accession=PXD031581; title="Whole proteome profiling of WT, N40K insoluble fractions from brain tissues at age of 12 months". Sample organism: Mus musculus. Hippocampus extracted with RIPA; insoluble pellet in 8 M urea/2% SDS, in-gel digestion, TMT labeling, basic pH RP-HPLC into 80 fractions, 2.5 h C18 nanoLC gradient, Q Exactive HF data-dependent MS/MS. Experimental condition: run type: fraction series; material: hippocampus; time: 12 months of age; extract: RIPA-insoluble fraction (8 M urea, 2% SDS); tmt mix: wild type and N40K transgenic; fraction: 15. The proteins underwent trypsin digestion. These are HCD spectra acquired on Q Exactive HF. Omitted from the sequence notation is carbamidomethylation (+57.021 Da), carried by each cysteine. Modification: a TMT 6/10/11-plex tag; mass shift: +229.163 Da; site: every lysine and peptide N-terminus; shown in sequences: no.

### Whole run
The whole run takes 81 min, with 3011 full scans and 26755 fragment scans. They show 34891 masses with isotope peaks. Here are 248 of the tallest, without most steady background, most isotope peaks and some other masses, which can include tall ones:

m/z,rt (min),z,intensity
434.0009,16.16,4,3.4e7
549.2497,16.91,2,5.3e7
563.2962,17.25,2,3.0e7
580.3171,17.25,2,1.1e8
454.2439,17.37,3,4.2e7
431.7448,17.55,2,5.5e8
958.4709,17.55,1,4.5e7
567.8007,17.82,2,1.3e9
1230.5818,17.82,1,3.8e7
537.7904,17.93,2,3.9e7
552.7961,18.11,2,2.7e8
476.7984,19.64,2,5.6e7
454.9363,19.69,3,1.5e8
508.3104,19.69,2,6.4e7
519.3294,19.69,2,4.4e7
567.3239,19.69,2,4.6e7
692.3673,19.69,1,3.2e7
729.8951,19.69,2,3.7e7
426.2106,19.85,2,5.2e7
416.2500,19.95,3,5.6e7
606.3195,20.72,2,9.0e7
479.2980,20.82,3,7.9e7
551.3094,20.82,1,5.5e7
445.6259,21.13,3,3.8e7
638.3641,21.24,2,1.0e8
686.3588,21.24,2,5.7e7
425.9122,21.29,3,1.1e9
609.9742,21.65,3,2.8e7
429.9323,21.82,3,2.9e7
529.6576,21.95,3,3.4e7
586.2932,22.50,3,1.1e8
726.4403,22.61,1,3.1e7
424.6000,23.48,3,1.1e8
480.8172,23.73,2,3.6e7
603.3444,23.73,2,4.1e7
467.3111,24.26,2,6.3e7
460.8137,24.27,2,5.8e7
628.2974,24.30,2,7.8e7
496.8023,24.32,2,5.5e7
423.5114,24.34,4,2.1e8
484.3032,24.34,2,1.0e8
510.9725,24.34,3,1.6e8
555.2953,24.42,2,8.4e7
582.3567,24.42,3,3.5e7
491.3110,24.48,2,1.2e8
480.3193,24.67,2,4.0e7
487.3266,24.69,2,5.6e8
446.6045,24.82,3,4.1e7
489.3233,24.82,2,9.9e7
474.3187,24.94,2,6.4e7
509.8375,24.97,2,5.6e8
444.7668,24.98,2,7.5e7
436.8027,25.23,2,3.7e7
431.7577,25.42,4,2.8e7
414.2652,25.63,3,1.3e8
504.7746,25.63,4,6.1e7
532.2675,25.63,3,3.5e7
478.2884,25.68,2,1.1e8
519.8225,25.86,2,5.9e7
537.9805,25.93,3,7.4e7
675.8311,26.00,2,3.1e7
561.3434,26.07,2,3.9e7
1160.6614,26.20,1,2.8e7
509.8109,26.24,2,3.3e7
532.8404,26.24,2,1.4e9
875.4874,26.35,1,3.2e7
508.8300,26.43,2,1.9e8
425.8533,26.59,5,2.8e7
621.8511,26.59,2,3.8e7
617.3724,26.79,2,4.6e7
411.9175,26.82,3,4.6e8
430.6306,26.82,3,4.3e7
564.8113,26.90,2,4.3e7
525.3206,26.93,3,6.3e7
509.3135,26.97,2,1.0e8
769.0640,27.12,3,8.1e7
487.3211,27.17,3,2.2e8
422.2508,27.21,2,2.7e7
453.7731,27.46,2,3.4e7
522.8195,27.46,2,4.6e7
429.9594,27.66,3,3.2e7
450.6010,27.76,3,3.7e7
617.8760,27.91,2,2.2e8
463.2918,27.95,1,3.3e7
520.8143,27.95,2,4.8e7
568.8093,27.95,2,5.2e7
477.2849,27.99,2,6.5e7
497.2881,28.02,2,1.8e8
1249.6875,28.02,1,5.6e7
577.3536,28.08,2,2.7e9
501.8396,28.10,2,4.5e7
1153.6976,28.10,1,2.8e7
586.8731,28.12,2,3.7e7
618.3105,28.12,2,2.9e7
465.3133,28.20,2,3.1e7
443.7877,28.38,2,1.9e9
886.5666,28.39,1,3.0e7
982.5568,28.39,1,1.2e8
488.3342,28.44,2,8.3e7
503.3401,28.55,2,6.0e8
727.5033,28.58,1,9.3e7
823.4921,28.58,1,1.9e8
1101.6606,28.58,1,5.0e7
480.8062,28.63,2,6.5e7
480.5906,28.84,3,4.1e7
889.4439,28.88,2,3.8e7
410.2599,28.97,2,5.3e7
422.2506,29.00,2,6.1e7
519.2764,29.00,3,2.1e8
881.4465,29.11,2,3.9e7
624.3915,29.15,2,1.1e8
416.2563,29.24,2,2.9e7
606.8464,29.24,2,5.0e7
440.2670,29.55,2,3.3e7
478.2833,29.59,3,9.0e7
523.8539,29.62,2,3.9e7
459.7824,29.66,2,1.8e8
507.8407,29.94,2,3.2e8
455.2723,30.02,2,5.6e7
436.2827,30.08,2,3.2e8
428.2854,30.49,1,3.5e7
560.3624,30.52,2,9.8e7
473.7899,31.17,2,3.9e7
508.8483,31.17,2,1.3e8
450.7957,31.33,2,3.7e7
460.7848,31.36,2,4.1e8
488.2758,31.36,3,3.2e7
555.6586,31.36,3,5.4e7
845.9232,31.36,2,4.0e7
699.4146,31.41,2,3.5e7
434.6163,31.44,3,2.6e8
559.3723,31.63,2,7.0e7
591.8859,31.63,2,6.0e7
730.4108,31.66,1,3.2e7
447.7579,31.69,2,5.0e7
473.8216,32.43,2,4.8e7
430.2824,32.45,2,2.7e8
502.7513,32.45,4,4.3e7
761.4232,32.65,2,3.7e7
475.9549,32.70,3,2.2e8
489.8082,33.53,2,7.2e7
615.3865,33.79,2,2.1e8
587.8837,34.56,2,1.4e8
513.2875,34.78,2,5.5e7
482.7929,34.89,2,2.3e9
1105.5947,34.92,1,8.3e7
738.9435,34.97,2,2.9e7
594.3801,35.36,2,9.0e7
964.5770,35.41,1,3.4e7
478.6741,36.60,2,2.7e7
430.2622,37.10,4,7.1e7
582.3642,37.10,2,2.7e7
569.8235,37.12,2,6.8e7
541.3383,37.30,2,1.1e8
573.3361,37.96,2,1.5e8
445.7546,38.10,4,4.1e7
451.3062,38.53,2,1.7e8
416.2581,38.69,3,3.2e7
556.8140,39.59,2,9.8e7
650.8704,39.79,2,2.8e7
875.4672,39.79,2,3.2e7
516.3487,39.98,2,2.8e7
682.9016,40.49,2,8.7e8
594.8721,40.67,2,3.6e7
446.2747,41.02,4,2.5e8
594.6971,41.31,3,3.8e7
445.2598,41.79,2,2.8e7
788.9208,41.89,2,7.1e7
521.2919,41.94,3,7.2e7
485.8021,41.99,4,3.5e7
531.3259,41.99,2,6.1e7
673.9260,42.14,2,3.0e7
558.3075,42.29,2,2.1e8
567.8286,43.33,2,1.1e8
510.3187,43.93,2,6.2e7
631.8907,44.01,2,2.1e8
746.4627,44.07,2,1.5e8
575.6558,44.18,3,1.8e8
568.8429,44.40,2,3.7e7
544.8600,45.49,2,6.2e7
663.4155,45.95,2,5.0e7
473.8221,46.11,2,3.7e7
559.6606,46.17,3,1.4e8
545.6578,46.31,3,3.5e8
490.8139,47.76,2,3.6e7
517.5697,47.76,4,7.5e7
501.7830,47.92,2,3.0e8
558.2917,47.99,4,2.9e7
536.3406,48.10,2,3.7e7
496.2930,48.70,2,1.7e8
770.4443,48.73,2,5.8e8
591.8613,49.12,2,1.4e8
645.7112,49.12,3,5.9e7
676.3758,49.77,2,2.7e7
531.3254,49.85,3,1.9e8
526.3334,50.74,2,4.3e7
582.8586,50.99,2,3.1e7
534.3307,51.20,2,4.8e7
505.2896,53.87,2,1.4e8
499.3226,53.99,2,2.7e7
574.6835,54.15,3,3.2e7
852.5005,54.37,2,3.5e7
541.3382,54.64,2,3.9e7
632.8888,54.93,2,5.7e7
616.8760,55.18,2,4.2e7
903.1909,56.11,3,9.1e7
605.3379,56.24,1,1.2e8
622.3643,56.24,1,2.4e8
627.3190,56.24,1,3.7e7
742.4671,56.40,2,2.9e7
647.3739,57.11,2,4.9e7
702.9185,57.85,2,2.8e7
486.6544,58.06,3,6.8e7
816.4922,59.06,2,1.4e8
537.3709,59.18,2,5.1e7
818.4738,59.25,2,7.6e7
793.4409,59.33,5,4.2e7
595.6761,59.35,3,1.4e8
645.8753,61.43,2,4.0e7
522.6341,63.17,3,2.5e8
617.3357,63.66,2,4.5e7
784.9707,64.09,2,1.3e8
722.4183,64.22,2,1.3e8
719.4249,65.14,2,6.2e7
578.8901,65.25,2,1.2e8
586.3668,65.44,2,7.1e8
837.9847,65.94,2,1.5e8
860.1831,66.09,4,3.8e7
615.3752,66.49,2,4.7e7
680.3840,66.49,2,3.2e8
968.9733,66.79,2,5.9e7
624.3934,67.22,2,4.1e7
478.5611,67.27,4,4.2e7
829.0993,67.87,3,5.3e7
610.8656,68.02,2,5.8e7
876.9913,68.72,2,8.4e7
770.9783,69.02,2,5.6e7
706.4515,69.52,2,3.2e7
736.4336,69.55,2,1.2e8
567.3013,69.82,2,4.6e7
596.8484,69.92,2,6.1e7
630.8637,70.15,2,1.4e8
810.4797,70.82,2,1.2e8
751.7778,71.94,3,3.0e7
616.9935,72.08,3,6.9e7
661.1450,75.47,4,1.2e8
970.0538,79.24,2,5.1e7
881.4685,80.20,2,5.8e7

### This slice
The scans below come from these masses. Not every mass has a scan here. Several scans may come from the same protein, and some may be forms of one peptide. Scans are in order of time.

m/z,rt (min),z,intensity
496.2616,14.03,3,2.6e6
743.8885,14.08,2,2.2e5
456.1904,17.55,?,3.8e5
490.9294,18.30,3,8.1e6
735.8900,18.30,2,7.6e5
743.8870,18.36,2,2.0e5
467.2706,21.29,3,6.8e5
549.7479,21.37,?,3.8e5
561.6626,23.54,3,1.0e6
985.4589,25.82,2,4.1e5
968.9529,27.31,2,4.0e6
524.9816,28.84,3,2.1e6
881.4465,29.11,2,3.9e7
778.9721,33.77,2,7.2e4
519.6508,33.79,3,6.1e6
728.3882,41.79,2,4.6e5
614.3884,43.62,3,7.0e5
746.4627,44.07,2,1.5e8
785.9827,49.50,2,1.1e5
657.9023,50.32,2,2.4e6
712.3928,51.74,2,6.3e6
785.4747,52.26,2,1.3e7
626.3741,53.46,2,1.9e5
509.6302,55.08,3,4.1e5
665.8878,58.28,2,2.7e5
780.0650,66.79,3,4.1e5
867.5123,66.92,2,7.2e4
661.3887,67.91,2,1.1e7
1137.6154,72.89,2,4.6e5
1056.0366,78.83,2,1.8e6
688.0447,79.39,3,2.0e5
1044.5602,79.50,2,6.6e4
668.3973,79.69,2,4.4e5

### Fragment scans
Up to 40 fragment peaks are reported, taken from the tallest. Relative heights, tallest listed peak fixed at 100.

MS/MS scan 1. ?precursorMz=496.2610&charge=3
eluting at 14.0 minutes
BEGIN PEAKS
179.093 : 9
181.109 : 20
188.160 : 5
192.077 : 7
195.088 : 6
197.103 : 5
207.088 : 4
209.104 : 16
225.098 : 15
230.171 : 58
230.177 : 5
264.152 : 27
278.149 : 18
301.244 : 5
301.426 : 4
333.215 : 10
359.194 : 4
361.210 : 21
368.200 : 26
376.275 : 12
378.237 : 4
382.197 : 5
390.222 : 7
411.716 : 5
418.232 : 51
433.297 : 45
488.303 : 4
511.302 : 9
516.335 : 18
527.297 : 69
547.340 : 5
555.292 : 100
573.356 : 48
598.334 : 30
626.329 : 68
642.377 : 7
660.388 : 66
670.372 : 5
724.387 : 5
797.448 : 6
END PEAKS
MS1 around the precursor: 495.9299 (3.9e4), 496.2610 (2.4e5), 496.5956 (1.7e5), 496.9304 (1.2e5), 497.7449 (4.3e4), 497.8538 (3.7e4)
Identified fragments: b3 (555.292); a3 (527.297); b4 (626.329); y5-CH4SO (660.388); tag ion (230.171); b2 (418.232); y4-CH4SO (573.356); y2 (433.297); a4 (598.334); b1 (361.210); internal HA-CO (181.109); b3^2 (278.149); y3-CH4SO (516.335); internal HA (209.104); internal HS (225.098); y1 (376.275); a1 (333.215); internal GH (195.088); y6-CH4SO (797.448); y5 (724.387); b5^2 (382.197); internal HS-CO (197.103); internal HS-H2O (207.088)
First choice: MGHAHSGM[Oxidation]GK
Confidence in the match: confident, 99%

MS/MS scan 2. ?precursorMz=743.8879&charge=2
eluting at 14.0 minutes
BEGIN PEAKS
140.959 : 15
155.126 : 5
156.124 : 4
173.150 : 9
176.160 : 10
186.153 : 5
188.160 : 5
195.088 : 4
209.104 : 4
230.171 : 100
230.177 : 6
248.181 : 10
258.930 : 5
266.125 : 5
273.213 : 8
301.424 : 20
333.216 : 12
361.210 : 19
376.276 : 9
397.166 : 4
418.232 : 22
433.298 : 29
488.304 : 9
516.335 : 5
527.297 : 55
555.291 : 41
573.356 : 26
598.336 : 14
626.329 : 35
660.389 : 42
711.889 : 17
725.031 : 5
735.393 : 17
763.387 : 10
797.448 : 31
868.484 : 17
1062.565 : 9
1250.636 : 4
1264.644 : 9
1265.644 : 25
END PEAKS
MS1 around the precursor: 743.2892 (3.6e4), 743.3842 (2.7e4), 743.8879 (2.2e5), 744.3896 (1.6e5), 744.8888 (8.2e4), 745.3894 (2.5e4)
The same neutral mass as scan 1, in a different charge state and at about the same time. Recurring here: that scan's b1, b2, b3, b4, y1 and y2.
Identified fragments: tag ion (230.171); a3 (527.297); y5-CH4SO (660.389); b3 (555.291); b4 (626.329); y6-CH4SO (797.448); y2 (433.298); y4-CH4SO (573.356); b2 (418.232); b1 (361.210); a5 (735.393); y7-CH4SO (868.484); precursor-CH4SO^2 (711.889); a4 (598.336); a1 (333.216); b5 (763.387); y1 (376.276); y9-CH4SO (1062.565); internal GHA (266.125); y3-CH4SO (516.335)
First choice: MGHAHSGM[Oxidation]GK
Confidence in the match: confident, 99%

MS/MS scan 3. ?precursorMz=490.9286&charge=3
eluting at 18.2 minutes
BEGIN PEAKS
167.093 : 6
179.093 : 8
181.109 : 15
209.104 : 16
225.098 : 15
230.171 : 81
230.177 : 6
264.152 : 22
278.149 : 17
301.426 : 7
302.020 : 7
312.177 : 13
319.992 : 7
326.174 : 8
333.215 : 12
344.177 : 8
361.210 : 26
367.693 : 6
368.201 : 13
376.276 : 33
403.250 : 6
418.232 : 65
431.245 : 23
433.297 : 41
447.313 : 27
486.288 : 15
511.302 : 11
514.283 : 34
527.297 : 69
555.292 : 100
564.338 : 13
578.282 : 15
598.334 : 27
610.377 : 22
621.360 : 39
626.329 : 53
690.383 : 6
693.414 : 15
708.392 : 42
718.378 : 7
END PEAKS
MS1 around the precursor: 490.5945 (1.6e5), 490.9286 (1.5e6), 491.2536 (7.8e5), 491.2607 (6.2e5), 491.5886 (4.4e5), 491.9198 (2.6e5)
Compared with scan 1, this peptide measures about 16.00 Da lighter. Recurring here: scan 1's b1, b2, b3, b3^2, b4, y1 and y2. Moved by the same mass: scan 1's y5 to 708.392.
Identified fragments: b3 (555.292); tag ion (230.171); a3 (527.297); b2 (418.232); b4 (626.329); y5 (708.392); y2 (433.297); y4 (621.360); y1 (376.276); a4 (598.334); b1 (361.210); b3^2 (278.149); internal HA (209.104); internal HS (225.098); internal HA-CO (181.109); y3 (564.338); a1 (333.215); y5-H2O (690.383)
First choice: MGHAHSGMGK
Confidence in the match: confident, 99%

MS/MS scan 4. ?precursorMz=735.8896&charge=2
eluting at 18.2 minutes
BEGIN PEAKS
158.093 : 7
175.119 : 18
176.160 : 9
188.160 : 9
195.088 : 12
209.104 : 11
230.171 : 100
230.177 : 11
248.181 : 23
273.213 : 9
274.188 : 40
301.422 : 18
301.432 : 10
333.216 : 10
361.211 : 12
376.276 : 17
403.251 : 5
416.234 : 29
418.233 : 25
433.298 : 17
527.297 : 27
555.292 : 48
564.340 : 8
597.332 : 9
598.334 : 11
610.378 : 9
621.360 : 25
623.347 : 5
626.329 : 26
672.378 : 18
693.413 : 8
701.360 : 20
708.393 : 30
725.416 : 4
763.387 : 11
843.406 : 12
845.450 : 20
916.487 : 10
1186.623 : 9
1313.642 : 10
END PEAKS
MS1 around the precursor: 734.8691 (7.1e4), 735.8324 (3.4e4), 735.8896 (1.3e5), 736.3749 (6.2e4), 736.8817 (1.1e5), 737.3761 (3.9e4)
The same neutral mass as scan 3, at another charge and at about the same time. Recurring here: scan 3's b2, b3, b4, y1, y2, y3, y4 and y5.
Identified fragments: tag ion (230.171); b3 (555.292); y5 (708.393); a3 (527.297); b4 (626.329); y4 (621.360); b2 (418.233); y6 (845.450); y1 (376.276); y2 (433.298); b1 (361.211); internal GH (195.088); a4 (598.334); b5 (763.387); internal HA (209.104); a1 (333.216); y7 (916.487); y3 (564.340)
First choice: MGHAHSGMGK
Confidence in the match: confident, 99%

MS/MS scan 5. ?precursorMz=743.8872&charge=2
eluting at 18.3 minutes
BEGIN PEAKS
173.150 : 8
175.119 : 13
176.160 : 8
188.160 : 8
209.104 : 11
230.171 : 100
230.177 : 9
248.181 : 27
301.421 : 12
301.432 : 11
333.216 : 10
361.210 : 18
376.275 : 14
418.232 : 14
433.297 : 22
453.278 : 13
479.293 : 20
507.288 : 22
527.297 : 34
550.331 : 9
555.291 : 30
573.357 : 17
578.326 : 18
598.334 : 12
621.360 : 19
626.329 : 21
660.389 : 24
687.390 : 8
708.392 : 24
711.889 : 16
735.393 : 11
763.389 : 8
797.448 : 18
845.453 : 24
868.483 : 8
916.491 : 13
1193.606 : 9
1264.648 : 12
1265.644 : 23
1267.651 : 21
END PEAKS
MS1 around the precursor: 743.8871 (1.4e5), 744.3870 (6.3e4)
Same neutral mass as scan 1, in a different charge state, but 4 min later. The peaks in common include that scan's b1, b2, b3, b4, y1 and y2.
Identified fragments: tag ion (230.171); a3 (527.297); b3 (555.291); y5-CH4SO (660.389); y2 (433.297); b4 (626.329); y6-CH4SO (797.448); b1 (361.210); y4-CH4SO (573.357); precursor-CH4SO^2 (711.889); b2 (418.232); y1 (376.275); a4 (598.334); a5 (735.393); a1 (333.216); b5 (763.389); y7-CH4SO (868.483)
First choice: MGHAHSGM[Oxidation]GK
Confidence in the match: probable, 95%

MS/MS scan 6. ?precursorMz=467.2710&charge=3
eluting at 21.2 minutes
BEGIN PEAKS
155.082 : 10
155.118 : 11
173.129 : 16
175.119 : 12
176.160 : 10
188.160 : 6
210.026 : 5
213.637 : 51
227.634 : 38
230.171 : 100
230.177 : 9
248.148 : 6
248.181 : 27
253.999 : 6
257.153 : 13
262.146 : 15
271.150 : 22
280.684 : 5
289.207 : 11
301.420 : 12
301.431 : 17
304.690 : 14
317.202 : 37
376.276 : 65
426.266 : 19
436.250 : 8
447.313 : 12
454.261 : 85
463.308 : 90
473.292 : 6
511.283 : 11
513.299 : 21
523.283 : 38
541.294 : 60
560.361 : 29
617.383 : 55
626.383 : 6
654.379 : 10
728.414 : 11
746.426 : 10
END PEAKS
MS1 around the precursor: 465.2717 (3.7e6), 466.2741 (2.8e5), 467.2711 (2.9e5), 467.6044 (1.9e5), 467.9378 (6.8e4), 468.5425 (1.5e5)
Identified fragments: tag ion (230.171); y2 (463.308); b2 (454.261); y1 (376.276); b3 (541.294); y4 (617.383); b2^2 (227.634); b3-H2O (523.283); b1 (317.202); y3 (560.361); b3^2 (271.150); a3 (513.299); a2 (426.266); b3-H2O^2 (262.146); a1 (289.207); y5-H2O (728.414); internal GP (155.082); y5 (746.426); b4 (654.379); b2-H2O (436.250); a4 (626.383); y3^2 (280.684)
First choice: SHSLEGPSK
Confidence in the match: confident, 99%

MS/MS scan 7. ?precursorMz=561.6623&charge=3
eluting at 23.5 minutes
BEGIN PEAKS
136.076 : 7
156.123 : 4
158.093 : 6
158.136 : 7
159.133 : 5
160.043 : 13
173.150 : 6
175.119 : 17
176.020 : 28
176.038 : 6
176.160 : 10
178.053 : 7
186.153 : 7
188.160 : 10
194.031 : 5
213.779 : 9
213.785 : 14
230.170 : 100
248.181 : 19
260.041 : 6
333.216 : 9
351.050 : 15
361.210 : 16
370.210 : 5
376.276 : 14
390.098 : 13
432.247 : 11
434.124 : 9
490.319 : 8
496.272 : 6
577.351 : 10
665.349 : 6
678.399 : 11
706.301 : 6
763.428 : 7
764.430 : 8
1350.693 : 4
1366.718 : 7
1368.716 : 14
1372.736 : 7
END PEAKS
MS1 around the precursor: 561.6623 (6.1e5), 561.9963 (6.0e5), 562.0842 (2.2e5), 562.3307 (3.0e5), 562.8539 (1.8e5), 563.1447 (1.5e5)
Identified fragments: tag ion (230.170); b1 (361.210); y1 (376.276); y4 (678.399); b2 (432.247); y3 (577.351); a1 (333.216); y2 (490.319)
First choice: MAESKTSNK
Confidence in the match: probable, 95%

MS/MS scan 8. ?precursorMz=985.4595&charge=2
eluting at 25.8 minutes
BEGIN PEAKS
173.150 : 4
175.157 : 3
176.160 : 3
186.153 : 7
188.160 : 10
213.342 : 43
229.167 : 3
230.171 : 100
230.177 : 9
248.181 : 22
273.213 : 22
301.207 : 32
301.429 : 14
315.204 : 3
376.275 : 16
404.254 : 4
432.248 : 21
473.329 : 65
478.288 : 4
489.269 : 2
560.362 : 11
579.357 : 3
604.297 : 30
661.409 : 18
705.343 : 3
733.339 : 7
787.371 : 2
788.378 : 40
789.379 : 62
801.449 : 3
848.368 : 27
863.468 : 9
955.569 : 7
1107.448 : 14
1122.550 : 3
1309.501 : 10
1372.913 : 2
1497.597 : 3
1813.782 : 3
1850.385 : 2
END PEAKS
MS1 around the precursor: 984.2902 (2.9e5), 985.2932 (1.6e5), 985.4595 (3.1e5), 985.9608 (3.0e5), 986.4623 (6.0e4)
Identified fragments: tag ion (230.171); y2 (473.329); b1 (301.207); b4 (604.297); b6 (848.368); a1 (273.213); b2 (432.248); y4 (661.409); y1 (376.275); b9 (1107.448); y3 (560.362); b11 (1309.501); y6 (863.468); b5 (733.339); a2 (404.254); a5 (705.343); b13 (1497.597); y9 (1122.550); b3 (489.269)
First choice: AMGDEDSGDSDTSPK
Confidence in the match: confident, 99%

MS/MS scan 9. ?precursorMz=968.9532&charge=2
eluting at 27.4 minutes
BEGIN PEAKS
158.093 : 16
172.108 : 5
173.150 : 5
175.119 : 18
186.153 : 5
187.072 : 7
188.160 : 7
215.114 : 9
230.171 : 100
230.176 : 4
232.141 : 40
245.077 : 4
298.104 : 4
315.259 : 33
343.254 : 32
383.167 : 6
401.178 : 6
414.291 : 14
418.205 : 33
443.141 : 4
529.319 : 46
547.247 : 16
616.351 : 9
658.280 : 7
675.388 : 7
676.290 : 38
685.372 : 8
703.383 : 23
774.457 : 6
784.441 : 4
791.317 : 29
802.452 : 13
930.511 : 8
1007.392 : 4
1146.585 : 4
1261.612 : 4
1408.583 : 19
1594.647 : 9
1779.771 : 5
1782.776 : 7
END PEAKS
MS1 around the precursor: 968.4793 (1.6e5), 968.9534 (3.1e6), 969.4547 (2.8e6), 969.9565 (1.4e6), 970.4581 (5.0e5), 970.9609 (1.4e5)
Identified fragments: tag ion (230.171); b3 (529.319); y2 (232.141); y6 (676.290); y4 (418.205); a1 (315.259); b1 (343.254); y7 (791.317); b5 (703.383); y13 (1408.583); y1 (175.119); y5 (547.247); y1-NH3 (158.093); b2 (414.291); b6 (802.452); b4 (616.351); y2-NH3 (215.114); y15 (1594.647); b7 (930.511); b5-H2O (685.372); a5 (675.388); internal AD (187.072); y6-H2O (658.280); a6 (774.457); y4-NH3 (401.178); b10 (1261.612); b9 (1146.585); internal DE (245.077); b6-H2O (784.441); y9 (1007.392)
First choice: IADSSVQTDDEEGEGR
Confidence in the match: confident, 99%

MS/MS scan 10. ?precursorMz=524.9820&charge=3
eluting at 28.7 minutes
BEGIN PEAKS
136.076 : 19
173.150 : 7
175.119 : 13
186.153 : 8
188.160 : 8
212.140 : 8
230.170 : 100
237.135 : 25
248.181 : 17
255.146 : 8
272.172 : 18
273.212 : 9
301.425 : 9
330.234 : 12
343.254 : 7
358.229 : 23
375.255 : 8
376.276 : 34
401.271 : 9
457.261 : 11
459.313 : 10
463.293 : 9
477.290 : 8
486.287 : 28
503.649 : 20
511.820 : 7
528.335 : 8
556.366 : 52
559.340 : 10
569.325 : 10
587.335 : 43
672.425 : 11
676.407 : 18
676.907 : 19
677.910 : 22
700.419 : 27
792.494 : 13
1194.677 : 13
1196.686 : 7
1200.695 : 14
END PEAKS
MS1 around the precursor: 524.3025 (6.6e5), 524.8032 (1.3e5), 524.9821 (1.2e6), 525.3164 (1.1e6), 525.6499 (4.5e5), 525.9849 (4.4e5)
Identified fragments: tag ion (230.170); y3-CH4SO (556.366); b3 (587.335); y1 (376.276); b2 (486.287); b4 (700.419); b1 (358.229); precursor-CH4SO^3 (503.649); a1 (330.234); a4 (672.425); y2-CH4SO (459.313); a3 (559.340); b3-H2O (569.325); b6^2 (477.290)
First choice: QQTLPRPM[Oxidation]K
Confidence in the match: confident, 99%

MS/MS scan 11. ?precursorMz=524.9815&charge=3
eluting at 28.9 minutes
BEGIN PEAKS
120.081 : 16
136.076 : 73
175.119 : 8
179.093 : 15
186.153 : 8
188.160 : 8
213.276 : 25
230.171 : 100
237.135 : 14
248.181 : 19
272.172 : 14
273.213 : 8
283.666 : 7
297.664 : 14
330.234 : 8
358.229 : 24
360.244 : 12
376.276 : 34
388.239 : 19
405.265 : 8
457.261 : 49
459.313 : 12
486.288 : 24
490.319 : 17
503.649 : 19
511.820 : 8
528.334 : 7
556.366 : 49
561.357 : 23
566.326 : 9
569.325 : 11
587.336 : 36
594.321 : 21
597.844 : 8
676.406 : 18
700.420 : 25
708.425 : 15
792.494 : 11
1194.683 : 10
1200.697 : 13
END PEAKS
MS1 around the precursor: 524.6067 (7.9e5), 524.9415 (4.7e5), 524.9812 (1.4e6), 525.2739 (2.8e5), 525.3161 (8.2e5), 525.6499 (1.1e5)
The same precursor as scan 10 and at about the same time. The peaks in common include that scan's b1, b2, b3, b4 and y1.
Identified fragments: tag ion (230.171); y3-CH4SO (556.366); b3 (587.336); y1 (376.276); b4 (700.420); b1 (358.229); b2 (486.288); precursor-CH4SO^3 (503.649); y2-CH4SO (459.313); b3-H2O (569.325); a1 (330.234)
First choice: QQTLPRPM[Oxidation]K
Confidence in the match: confident, 99%

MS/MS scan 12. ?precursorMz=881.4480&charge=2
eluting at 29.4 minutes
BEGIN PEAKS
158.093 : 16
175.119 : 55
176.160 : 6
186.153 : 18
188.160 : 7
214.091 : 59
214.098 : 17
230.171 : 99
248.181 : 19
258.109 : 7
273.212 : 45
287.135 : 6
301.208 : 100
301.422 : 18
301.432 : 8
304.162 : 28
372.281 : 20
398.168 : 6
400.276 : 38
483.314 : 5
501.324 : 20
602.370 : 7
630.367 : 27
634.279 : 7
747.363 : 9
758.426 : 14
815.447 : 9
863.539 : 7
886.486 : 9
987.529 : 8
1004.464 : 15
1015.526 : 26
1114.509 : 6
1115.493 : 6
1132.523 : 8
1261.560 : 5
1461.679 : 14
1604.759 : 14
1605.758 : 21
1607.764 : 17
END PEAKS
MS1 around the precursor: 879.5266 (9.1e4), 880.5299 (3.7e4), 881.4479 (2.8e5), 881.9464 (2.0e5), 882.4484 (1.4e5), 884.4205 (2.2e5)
Identified fragments: b1 (301.208); tag ion (230.171); y1 (175.119); a1 (273.212); b2 (400.276); y2 (304.162); b4 (630.367); b8 (1015.526); b3 (501.324); a2 (372.281); y1-NH3 (158.093); y9 (1004.464); b5 (758.426); y13 (1461.679); b7 (886.486); y6 (747.363); b6 (815.447); a8 (987.529); y10 (1132.523); y5 (634.279); internal EQ (258.109); a4 (602.370); y2-NH3 (287.135); y10-NH3 (1115.493); y10-H2O (1114.509); b3-H2O (483.314); y11 (1261.560)
First choice: AVTEQGAELSNEER
Confidence in the match: confident, 99%

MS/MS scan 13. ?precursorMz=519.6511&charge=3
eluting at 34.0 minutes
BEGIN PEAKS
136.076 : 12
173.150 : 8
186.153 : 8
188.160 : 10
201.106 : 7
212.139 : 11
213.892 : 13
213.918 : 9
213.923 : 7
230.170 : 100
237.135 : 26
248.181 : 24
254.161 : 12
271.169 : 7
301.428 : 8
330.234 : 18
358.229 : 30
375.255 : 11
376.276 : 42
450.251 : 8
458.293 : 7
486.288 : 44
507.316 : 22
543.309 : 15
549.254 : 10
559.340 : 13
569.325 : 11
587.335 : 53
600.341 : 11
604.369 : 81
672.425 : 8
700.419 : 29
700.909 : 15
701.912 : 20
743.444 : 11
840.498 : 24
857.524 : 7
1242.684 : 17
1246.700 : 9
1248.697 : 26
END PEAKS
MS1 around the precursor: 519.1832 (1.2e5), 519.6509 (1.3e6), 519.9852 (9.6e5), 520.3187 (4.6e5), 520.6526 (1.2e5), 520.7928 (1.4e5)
Compared with scan 11, this peptide measures about 15.99 Da lighter. Shared peaks include scan 11's b1, b2, b3, b4 and y1.
Identified fragments: tag ion (230.170); y3 (604.369); b3 (587.335); b2 (486.288); y1 (376.276); b1 (358.229); b4 (700.419); y5-NH3 (840.498); y2 (507.316); a1 (330.234); a3 (559.340); y2^2 (254.161); b3-H2O (569.325); y4-NH3 (743.444); a4 (672.425); a2 (458.293); y5 (857.524)
First choice: QQTLPRPMK
Confidence in the match: confident, 99%

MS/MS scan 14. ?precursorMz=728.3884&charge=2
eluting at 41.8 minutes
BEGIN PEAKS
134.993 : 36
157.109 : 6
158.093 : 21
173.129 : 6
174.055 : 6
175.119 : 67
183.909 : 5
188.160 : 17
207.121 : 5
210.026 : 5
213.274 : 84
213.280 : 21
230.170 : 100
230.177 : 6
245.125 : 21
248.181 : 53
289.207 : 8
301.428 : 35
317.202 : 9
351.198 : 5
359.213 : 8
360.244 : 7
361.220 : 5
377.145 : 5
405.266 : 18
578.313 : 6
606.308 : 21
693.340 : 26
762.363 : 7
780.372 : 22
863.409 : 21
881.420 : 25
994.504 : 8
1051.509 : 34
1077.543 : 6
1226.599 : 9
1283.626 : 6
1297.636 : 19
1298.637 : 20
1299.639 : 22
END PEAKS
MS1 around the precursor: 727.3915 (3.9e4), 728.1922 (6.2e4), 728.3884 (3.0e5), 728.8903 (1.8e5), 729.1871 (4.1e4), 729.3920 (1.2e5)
Identified fragments: tag ion (230.170); y1 (175.119); y9-NH3 (1051.509); b4 (693.340); b6 (881.420); b5 (780.372); b6-H2O (863.409); y1-NH3 (158.093); b3 (606.308); y2-NH3 (245.125); b1 (317.202); a1 (289.207); b7 (994.504); a2 (360.244); b5-H2O (762.363); b8-H2O (1077.543); a3 (578.313); y1-H2O (157.109); y3 (361.220); internal AW[Dioxidation]S (377.145)
First choice: SAW[Dioxidation]SSTLTVSR
Confidence in the match: probable, 90%

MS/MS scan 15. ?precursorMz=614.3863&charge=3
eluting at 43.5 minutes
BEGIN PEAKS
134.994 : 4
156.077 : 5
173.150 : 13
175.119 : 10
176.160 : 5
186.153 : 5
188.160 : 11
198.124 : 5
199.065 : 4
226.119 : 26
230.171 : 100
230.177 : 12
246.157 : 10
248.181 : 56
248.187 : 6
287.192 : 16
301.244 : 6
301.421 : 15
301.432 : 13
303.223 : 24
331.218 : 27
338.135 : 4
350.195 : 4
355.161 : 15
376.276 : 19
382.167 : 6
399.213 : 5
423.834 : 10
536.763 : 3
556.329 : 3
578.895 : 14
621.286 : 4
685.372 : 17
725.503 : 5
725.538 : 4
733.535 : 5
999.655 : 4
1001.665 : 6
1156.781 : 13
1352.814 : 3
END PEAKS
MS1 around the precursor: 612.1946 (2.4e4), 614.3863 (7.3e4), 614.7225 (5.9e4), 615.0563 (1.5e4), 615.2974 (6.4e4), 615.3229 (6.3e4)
Identified fragments: tag ion (230.171); b1 (331.218); a1 (303.223); y1 (376.276); b4 (685.372); internal PQE (355.161); y7^2 (578.895); y7 (1156.781); y2 (733.535); b3 (556.329)
First choice: TPQEPGGVLKK
Confidence in the match: confident, 98%

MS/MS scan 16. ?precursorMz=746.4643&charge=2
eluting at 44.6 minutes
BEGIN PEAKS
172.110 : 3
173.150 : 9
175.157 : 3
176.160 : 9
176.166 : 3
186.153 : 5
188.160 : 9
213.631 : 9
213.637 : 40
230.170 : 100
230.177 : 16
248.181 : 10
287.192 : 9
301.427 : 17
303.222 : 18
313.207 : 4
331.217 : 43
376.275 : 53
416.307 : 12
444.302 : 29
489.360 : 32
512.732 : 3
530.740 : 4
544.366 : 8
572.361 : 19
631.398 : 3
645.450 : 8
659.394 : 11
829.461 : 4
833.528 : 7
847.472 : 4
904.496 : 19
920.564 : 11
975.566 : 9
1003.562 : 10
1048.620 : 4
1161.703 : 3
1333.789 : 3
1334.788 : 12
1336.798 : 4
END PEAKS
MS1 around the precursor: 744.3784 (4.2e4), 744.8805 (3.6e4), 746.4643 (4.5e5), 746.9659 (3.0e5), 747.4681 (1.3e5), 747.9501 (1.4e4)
Identified fragments: tag ion (230.170); y1 (376.275); b1 (331.217); y2 (489.360); b2 (444.302); b3 (572.361); b7 (904.496); a1 (303.222); a2 (416.307); b4 (659.394); y7 (920.564); b8 (1003.562); a8 (975.566); a3 (544.366); y4 (645.450); y6 (833.528); y8 (1048.620); b6-H2O (829.461); b6 (847.472); a4 (631.398); y9 (1161.703)
First choice: TIQSSTGVIK
Confidence in the match: confident, 99%

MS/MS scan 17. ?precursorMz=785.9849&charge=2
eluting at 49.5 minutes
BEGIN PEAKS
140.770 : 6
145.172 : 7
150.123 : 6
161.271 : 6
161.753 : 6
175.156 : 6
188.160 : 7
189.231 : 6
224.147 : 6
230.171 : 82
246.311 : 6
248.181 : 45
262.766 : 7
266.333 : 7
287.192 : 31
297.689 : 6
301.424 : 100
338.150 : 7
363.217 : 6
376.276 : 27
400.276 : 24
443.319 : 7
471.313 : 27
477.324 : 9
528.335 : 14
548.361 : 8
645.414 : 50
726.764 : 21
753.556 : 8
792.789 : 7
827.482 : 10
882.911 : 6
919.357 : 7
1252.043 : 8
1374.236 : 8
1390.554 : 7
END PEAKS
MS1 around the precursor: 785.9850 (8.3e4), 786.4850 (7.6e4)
Identified fragments: tag ion (230.171); y4 (645.414); b1 (287.192); y1 (376.276); b3 (471.313); b2 (400.276); b4 (528.335); b7 (827.482); y2 (477.324); y3 (548.361); a3 (443.319)
First choice: GLAGPTTVPATK
Confidence in the match: confident, 99%

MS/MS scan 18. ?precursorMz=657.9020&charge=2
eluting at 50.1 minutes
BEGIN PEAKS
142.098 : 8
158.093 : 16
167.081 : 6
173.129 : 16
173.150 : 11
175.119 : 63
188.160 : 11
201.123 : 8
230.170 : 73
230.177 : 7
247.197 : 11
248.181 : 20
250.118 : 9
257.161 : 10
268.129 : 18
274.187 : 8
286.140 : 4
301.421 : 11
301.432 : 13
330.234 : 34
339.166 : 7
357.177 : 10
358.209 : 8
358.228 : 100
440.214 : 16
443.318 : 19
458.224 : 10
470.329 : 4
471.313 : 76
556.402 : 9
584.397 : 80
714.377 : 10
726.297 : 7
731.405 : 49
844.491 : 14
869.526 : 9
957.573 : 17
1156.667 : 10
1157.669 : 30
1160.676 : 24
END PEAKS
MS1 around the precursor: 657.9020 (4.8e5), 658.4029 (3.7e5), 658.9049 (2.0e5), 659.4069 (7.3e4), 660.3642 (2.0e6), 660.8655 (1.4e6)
Identified fragments: b1 (358.228); b3 (584.397); b2 (471.313); tag ion (230.170); y1 (175.119); y7 (731.405); a1 (330.234); a2 (443.318); internal PST-H2O (268.129); y9 (957.573); y1-NH3 (158.093); internal TV-CO (173.129); y8 (844.491); internal PSTAT (458.224); internal PSTA (357.177); y7-NH3 (714.377); y2-NH3 (257.161); a3 (556.402); b6 (869.526); y2 (274.187); internal TV (201.123); y3-NH3 (358.209); internal PST (286.140)
First choice: QLLPSTATVR
Confidence in the match: confident, 99%

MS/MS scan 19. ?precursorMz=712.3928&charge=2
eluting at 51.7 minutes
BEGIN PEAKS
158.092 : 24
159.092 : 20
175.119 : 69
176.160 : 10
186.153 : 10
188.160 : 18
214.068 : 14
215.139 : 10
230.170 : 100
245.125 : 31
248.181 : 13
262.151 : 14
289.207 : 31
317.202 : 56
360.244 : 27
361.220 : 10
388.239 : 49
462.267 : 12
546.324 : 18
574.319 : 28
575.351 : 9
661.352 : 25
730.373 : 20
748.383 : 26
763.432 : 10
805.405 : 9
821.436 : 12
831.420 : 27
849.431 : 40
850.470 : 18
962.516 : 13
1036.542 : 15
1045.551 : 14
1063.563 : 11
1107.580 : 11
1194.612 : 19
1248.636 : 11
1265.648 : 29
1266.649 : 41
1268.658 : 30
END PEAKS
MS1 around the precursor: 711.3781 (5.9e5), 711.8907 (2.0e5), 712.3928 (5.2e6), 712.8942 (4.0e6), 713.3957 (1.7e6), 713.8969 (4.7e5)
Compared with scan 14, the neutral mass is about 31.99 Da lighter. Recurring here: scan 14's b1, y1 and y3. Moved by the same mass: that scan's b3 to 574.319, b4 to 661.352, b5 to 748.383, b6 to 849.431, b7 to 962.516.
Identified fragments: tag ion (230.170); y1 (175.119); b1 (317.202); b2 (388.239); b6 (849.431); a1 (289.207); y2-NH3 (245.125); b3 (574.319); b6-H2O (831.420); a2 (360.244); b5 (748.383); b4 (661.352); y1-NH3 (158.092); immonium W (159.092); b5-H2O (730.373); y8 (850.470); a3 (546.324); y9 (1036.542); b8-H2O (1045.551); y2 (262.151); b7 (962.516); y4 (462.267); a6 (821.436); b8 (1063.563); y10 (1107.580); internal TL (215.139); y7 (763.432); y3 (361.220); y5 (575.351)
First choice: SAWSSTLTVSR
Confidence in the match: confident, 99%

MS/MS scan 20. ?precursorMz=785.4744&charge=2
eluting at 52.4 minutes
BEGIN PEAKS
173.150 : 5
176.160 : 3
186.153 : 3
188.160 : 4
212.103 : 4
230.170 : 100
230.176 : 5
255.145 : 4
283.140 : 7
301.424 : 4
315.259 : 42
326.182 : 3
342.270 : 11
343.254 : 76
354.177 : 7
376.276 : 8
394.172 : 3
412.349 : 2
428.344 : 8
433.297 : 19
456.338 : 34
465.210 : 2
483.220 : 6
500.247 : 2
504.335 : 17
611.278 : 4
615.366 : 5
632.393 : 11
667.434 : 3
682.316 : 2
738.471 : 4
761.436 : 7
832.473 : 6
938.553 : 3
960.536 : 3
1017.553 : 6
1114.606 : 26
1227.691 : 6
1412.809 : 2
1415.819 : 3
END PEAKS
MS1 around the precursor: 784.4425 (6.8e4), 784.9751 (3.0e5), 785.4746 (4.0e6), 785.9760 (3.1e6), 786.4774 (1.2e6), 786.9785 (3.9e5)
Identified fragments: tag ion (230.170); b1 (343.254); a1 (315.259); b2 (456.338); y10 (1114.606); y2 (433.297); y3 (504.335); y4 (632.393); y1 (376.276); a2 (428.344); internal PGGAA (354.177); internal PGGA (283.140); y5 (761.436); y9 (1017.553); y6 (832.473); y11 (1227.691); internal PGGAAE (483.220); y4-NH3 (615.366); internal PGG (212.103); b6 (738.471); b5 (667.434); y8 (960.536); b8 (938.553)
First choice: ILPGGAAEQAGK
Confidence in the match: confident, 99%

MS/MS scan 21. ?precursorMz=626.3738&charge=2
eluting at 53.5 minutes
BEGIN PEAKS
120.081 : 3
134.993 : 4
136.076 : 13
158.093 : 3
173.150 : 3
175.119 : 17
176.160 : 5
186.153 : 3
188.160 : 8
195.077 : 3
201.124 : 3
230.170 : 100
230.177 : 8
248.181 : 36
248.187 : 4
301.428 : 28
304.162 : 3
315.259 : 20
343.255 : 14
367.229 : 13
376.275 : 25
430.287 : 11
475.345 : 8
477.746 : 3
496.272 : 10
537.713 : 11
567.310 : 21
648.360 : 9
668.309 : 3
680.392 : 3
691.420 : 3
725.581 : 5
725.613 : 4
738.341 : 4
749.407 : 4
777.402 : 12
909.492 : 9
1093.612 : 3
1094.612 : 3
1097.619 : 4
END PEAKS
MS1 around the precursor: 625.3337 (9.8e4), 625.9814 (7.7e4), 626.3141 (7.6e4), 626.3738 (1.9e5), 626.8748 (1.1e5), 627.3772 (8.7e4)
Identified fragments: tag ion (230.170); y1 (376.275); a1 (315.259); b1 (343.255); b5 (777.402); b2 (430.287); b4 (648.360); y6 (909.492); y2 (475.345); a5 (749.407); y4 (691.420)
First choice: LSMSEVK
Confidence in the match: confident, 99%

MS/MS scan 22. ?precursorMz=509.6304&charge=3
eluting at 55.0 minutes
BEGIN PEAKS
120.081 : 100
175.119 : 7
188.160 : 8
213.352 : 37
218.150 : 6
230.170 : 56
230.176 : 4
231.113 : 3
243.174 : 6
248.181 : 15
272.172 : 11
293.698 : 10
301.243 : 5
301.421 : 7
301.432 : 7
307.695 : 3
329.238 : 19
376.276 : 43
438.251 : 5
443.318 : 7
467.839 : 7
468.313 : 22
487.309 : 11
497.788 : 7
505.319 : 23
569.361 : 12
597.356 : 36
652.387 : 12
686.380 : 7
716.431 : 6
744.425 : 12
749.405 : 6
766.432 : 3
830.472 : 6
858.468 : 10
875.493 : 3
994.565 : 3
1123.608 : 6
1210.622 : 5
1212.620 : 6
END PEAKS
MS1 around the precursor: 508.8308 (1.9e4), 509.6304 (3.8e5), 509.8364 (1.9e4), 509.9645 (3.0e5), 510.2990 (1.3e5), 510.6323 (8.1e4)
Identified fragments: immonium F (120.081); tag ion (230.170); y1 (376.276); b3-NH3 (597.356); y2 (505.319); b2-NH3 (468.313); b1 (329.238); y3 (652.387); b4-NH3 (744.425); y2-H2O (487.309); b5-NH3 (858.468); b2^2 (243.174); y4-NH3 (749.405); b5^2 (438.251); a1 (301.243); b3^2 (307.695); y4 (766.432); b5 (875.493)
First choice: VREFNFEK
Confidence in the match: confident, 99%

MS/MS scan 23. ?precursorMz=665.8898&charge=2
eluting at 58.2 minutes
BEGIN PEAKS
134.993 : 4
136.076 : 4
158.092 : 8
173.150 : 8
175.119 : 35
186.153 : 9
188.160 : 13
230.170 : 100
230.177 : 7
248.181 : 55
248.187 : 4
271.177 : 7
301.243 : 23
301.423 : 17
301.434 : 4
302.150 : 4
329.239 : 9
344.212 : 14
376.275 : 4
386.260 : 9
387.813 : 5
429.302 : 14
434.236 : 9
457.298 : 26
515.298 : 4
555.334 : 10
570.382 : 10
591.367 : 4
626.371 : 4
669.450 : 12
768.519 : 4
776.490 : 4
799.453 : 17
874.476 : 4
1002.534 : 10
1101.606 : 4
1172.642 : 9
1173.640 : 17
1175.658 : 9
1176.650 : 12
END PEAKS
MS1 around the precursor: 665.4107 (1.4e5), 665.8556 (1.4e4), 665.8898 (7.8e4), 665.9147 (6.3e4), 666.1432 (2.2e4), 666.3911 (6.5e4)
Identified fragments: tag ion (230.170); y1 (175.119); b3 (457.298); a1 (301.243); b7 (799.453); a3 (429.302); y10 (1002.534); b1 (329.239); b2 (386.260); y1-NH3 (158.092); y2-NH3 (271.177); y4-NH3 (515.298); y8 (874.476); internal GPF (302.150)
First choice: VGAPSTGPFLR
Confidence in the match: confident, 99%
Another precursor seems to contribute: NLLVVETSAR (2+), giving y4 (434.236); b3 (570.382); b4 (669.450); b5 (768.519)

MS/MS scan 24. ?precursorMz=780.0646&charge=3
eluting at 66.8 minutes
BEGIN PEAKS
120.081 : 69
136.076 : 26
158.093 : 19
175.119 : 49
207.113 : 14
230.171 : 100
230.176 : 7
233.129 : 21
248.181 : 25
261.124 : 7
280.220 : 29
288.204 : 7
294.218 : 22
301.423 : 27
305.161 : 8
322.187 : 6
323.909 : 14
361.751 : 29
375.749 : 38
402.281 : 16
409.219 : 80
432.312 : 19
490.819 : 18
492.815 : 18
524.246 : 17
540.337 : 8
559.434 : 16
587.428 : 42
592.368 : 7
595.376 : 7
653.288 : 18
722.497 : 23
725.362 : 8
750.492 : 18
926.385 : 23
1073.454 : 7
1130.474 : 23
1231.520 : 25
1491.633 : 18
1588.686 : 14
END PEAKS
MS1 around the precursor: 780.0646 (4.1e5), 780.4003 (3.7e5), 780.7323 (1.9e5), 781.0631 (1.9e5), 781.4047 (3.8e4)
Identified fragments: tag ion (230.171); y3 (409.219); immonium F (120.081); y1 (175.119); b1 (587.428); b2^2 (375.749); immonium Y (136.076); y11 (1231.520); y8 (926.385); y10 (1130.474); a2 (722.497); b1^2 (294.218); internal YP-CO (233.129); y1-NH3 (158.093); y13 (1491.633); y5 (653.288); b2 (750.492); y4 (524.246); a1 (559.434); y14 (1588.686); y2-NH3 (305.161); y9 (1073.454); internal YP (261.124); y2 (322.187)
First choice: KYPPYTGFGSEEDSFR
Confidence in the match: confident, 99%

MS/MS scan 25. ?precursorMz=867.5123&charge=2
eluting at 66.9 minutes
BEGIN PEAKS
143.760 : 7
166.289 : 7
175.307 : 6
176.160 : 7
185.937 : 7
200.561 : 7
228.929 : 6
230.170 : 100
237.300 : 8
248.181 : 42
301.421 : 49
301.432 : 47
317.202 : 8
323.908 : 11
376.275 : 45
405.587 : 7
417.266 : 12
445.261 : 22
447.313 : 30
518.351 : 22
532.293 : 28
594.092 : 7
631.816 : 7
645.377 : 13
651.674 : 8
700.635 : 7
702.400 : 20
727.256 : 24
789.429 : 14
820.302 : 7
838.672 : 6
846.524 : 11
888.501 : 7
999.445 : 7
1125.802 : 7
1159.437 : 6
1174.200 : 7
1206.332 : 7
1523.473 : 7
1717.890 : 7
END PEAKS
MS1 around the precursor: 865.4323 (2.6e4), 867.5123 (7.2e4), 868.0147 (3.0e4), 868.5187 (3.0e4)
Identified fragments: tag ion (230.170); y1 (376.275); y2 (447.313); b4 (532.293); y3 (518.351); b3 (445.261); b6 (702.400); b7 (789.429); b5 (645.377); a3 (417.266); y6 (846.524); b1 (317.202); b8 (888.501)
First choice: SGASLGSVSQLAAK
Confidence in the match: confident, 99%

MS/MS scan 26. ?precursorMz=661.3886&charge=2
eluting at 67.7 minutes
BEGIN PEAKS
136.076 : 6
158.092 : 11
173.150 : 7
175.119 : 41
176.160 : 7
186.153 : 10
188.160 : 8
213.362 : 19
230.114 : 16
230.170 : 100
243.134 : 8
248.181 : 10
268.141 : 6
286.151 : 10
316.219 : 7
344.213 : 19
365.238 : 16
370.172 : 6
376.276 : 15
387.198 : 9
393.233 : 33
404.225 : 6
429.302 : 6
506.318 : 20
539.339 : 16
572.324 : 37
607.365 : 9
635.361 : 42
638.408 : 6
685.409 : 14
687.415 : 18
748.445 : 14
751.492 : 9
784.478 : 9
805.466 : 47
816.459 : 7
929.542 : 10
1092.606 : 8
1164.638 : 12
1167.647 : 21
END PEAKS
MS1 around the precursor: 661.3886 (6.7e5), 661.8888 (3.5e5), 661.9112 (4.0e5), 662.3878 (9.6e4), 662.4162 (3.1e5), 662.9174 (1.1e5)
Identified fragments: tag ion (230.170); b5 (805.466); b3 (635.361); y1 (175.119); b1 (393.233); b2 (506.318); y6^2 (344.213); y6 (687.415); a1 (365.238); internal TQ (230.114); b4 (748.445); y1-NH3 (158.092); y2-NH3 (286.151); y8 (929.542); y3-NH3 (387.198); a3 (607.365); internal LE (243.134); y7 (816.459); immonium Y (136.076); y3 (404.225)
First choice: YLELGITQR
Confidence in the match: confident, 99%
Another precursor seems to contribute: NIDLVYK (2+), giving y1 (376.276); y2 (539.339); b3 (572.324); y3 (638.408); b4 (685.409); y4 (751.492); b5 (784.478)

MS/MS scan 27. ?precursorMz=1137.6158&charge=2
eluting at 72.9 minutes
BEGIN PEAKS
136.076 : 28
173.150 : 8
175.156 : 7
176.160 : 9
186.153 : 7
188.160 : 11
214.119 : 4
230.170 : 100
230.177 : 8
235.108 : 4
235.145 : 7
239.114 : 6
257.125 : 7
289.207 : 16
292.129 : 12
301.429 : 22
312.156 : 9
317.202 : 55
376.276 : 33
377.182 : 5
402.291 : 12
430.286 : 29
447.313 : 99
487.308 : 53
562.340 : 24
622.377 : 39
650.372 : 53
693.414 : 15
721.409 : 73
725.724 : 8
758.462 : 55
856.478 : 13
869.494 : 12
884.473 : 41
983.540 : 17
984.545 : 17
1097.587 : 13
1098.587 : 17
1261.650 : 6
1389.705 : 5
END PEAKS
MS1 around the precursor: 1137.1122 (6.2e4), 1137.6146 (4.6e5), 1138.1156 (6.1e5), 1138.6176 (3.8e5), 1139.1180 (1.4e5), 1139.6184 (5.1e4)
Identified fragments: tag ion (230.170); y2 (447.313); b5 (721.409); y5 (758.462); b1 (317.202); b4 (650.372); b3 (487.308); b6 (884.473); a4 (622.377); y1 (376.276); b2 (430.286); immonium Y (136.076); y3 (562.340); b7 13C (984.545); b8 13C (1098.587); b7 (983.540); a1 (289.207); a5 (693.414); b8 (1097.587); a6 (856.478); a2 (402.291); y6-NH3 (869.494); internal YQ (292.129); internal PVD (312.156); internal QQ (257.125); internal YVN (377.182); internal VN (214.119); internal YA (235.108)
First choice: SLGYAYVNYQQPVDAK
Confidence in the match: confident, 99%

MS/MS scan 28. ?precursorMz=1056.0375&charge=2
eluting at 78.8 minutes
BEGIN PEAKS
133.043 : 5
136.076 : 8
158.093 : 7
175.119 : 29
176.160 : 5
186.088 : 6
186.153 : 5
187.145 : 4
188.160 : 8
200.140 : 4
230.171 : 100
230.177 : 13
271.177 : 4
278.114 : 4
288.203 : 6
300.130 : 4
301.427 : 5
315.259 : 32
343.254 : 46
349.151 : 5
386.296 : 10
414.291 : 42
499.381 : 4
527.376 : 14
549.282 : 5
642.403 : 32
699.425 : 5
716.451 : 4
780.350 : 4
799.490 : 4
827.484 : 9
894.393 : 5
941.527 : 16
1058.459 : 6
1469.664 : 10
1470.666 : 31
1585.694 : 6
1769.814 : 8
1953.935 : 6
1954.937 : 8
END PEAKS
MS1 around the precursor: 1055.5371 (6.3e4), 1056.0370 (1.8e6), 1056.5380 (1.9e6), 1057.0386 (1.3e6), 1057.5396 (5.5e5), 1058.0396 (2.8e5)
Identified fragments: tag ion (230.171); b1 (343.254); b2 (414.291); a1 (315.259); b4 (642.403); y1 (175.119); b7 (941.527); b3 (527.376); a2 (386.296); y12 (1469.664); b6 (827.484); immonium Y (136.076); y1-NH3 (158.093); internal GQ (186.088); y2 (288.203); b5 (699.425); y4 (549.282); internal YNA (349.151); immonium C(cam) (133.043); y7 (894.393); a6 (799.490); a3 (499.381); y6 (780.350); internal GQN (300.130); internal YN (278.114); y2-NH3 (271.177)
First choice: LALDGQNIYNACCTLR
Confidence in the match: confident, 99%

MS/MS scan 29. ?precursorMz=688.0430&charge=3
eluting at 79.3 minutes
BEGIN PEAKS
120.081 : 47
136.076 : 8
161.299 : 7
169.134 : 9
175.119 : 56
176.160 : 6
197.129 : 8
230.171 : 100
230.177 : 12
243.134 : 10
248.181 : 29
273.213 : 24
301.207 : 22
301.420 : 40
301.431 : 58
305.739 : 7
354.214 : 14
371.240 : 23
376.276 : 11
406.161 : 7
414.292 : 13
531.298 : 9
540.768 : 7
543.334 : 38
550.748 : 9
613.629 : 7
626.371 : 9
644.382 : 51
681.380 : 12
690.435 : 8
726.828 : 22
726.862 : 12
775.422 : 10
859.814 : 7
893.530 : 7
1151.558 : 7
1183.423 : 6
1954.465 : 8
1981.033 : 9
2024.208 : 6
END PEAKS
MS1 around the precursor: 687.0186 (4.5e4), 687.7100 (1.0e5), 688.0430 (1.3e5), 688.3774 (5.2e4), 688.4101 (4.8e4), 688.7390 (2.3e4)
Identified fragments: tag ion (230.171); y1 (175.119); b4 (644.382); immonium F (120.081); b3 (543.334); a1 (273.213); y3 (371.240); b1 (301.207); y3-NH3 (354.214); b2 (414.292); y6-NH3 (681.380); b5 (775.422); internal LE (243.134); internal PV-CO (169.134); b4-H2O (626.371); internal PV (197.129); y8-NH3 (893.530); b8 (1151.558)
First choice: ALETMNFDVINGRPVR selected as M+1
Confidence in the match: confident, 99%

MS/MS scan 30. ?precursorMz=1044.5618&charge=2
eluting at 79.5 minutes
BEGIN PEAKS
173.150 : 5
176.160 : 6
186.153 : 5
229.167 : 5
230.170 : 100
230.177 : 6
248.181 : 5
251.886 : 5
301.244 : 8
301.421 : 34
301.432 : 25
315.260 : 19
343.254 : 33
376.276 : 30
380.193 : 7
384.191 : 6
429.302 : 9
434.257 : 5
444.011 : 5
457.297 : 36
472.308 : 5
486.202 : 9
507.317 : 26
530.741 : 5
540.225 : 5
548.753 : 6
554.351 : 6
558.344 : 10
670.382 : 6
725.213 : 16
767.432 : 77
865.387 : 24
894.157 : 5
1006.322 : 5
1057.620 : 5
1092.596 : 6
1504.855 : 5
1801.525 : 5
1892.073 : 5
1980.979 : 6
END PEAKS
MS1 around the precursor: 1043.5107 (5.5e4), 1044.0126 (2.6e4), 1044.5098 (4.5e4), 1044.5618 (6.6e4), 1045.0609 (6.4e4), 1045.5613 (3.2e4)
Identified fragments: tag ion (230.170); y4 (767.432); b2 (457.297); b1 (343.254); y1 (376.276); y2 (507.317); a1 (315.260); internal CPLD (486.202); a2 (429.302); internal PPGQ (380.193); b3 (554.351); y3 (670.382); y7 (1092.596); internal PPGQC (540.225)
First choice: LNPPGQCPLDPYMK
Confidence in the match: confident, 99%

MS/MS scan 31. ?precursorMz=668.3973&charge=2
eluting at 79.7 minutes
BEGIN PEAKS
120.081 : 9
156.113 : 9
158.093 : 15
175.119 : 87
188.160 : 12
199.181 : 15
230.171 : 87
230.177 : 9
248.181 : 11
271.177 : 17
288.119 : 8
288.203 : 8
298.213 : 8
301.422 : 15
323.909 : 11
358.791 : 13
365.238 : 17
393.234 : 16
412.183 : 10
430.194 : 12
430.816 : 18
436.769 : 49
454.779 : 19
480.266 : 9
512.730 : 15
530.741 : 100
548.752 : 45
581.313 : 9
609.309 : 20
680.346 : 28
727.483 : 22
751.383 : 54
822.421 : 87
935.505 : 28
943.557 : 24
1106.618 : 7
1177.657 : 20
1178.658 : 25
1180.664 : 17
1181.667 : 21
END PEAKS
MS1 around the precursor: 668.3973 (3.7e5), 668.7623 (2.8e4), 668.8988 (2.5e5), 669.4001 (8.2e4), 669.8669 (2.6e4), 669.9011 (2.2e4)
Identified fragments: y1 (175.119); tag ion (230.171); b6 (822.421); b5 (751.383); b4 (680.346); b7 (935.505); y9 (943.557); y7 (727.483); b3 (609.309); y2-NH3 (271.177); a1 (365.238); b1 (393.234); y1-NH3 (158.093); b2 (480.266); a3 (581.313); internal SEA (288.119); y2 (288.203); internal ALL (298.213)
First choice: YSEAAALLIR
Confidence in the match: confident, 99%

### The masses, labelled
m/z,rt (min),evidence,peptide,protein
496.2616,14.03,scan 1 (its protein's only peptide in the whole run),MGHAHSGM[Oxidation]GK,Syn1 (rests on one peptide)
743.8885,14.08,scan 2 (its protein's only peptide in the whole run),MGHAHSGM[Oxidation]GK,Syn1 (rests on one peptide)
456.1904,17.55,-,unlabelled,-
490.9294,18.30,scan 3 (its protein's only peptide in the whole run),MGHAHSGMGK,Syn1 (rests on one peptide)
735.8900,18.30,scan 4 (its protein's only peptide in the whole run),MGHAHSGMGK,Syn1 (rests on one peptide)
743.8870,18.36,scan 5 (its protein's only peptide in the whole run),MGHAHSGM[Oxidation]GK,Syn1 (rests on one peptide)
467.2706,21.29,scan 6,SHSLEGPSK,Dlgap1
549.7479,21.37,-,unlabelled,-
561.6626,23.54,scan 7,MAESKTSNK,Dlgap1
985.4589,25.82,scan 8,AMGDEDSGDSDTSPK,Dlgap1
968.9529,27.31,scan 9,IADSSVQTDDEEGEGR,Bsn
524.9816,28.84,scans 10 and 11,QQTLPRPM[Oxidation]K,Bsn
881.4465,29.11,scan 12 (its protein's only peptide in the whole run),AVTEQGAELSNEER,Ywhaq (rests on one peptide)
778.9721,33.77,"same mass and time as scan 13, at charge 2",QQTLPRPMK,Bsn
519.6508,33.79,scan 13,QQTLPRPMK,Bsn
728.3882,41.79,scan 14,SAW[Dioxidation]SSTLTVSR,Dlgap1
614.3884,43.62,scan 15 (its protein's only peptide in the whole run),TPQEPGGVLKK,Gnl1 (rests on one peptide)
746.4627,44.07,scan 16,TIQSSTGVIK,Dlgap1
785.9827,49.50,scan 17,GLAGPTTVPATK,Bsn
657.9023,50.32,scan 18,QLLPSTATVR,Bsn
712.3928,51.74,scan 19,SAWSSTLTVSR,Dlgap1
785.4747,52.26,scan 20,ILPGGAAEQAGK,Bsn
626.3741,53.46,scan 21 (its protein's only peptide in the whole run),LSMSEVK,Dlg5 (rests on one peptide)
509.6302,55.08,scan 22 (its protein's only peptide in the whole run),VREFNFEK,Gtf2i (rests on one peptide)
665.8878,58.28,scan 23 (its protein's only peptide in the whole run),VGAPSTGPFLR,Wwc1 (rests on one peptide)
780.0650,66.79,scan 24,KYPPYTGFGSEEDSFR,Efhc2
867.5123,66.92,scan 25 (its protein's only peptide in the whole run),SGASLGSVSQLAAK,Cdkn2aip (rests on one peptide)
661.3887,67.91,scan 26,YLELGITQR,Bsn
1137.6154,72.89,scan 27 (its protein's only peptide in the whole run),SLGYAYVNYQQPVDAK,Pabpc1l2a (rests on one peptide)
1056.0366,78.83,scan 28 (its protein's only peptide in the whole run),LALDGQNIYNACCTLR,Ptbp2 (rests on one peptide)
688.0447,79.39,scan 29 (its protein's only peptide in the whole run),ALETMNFDVINGRPVR selected as M+1,Pabpc1l2a (rests on one peptide)
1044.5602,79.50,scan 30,LNPPGQCPLDPYMK,Efhc2
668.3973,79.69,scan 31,YSEAAALLIR,Trappc8

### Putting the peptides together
- Scans 6, 7, 8, 14, 16 and 19: 5 peptides of Disks large-associated protein 1 (Dlgap1, Q9D415). These scans cover residues 152-160, 283-293, 356-370, 531-540 and 680-688 of its 992 residues.
- Scans 9, 10, 11, 13, 17, 18, 20 and 26: 6 peptides of Protein bassoon (Bsn, O88737). These scans cover residues 2184-2193, 2588-2603, 2845-2853, 2935-2946, 2987-2995 and 3915-3926 of its 3942 residues.
- Scans 24 and 30: 2 peptides of EF-hand domain-containing family member C2 (Efhc2, Q9D485). These scans cover residues 185-198 and 389-404 of its 750 residues.
- Scans 27 and 29: 2 peptides of Poly(A) binding protein, cytoplasmic 1-like 2A (Pabpc1l2a, A0ABA7IW68). These scans cover residues 71-86 and 88-103 of its 229 residues.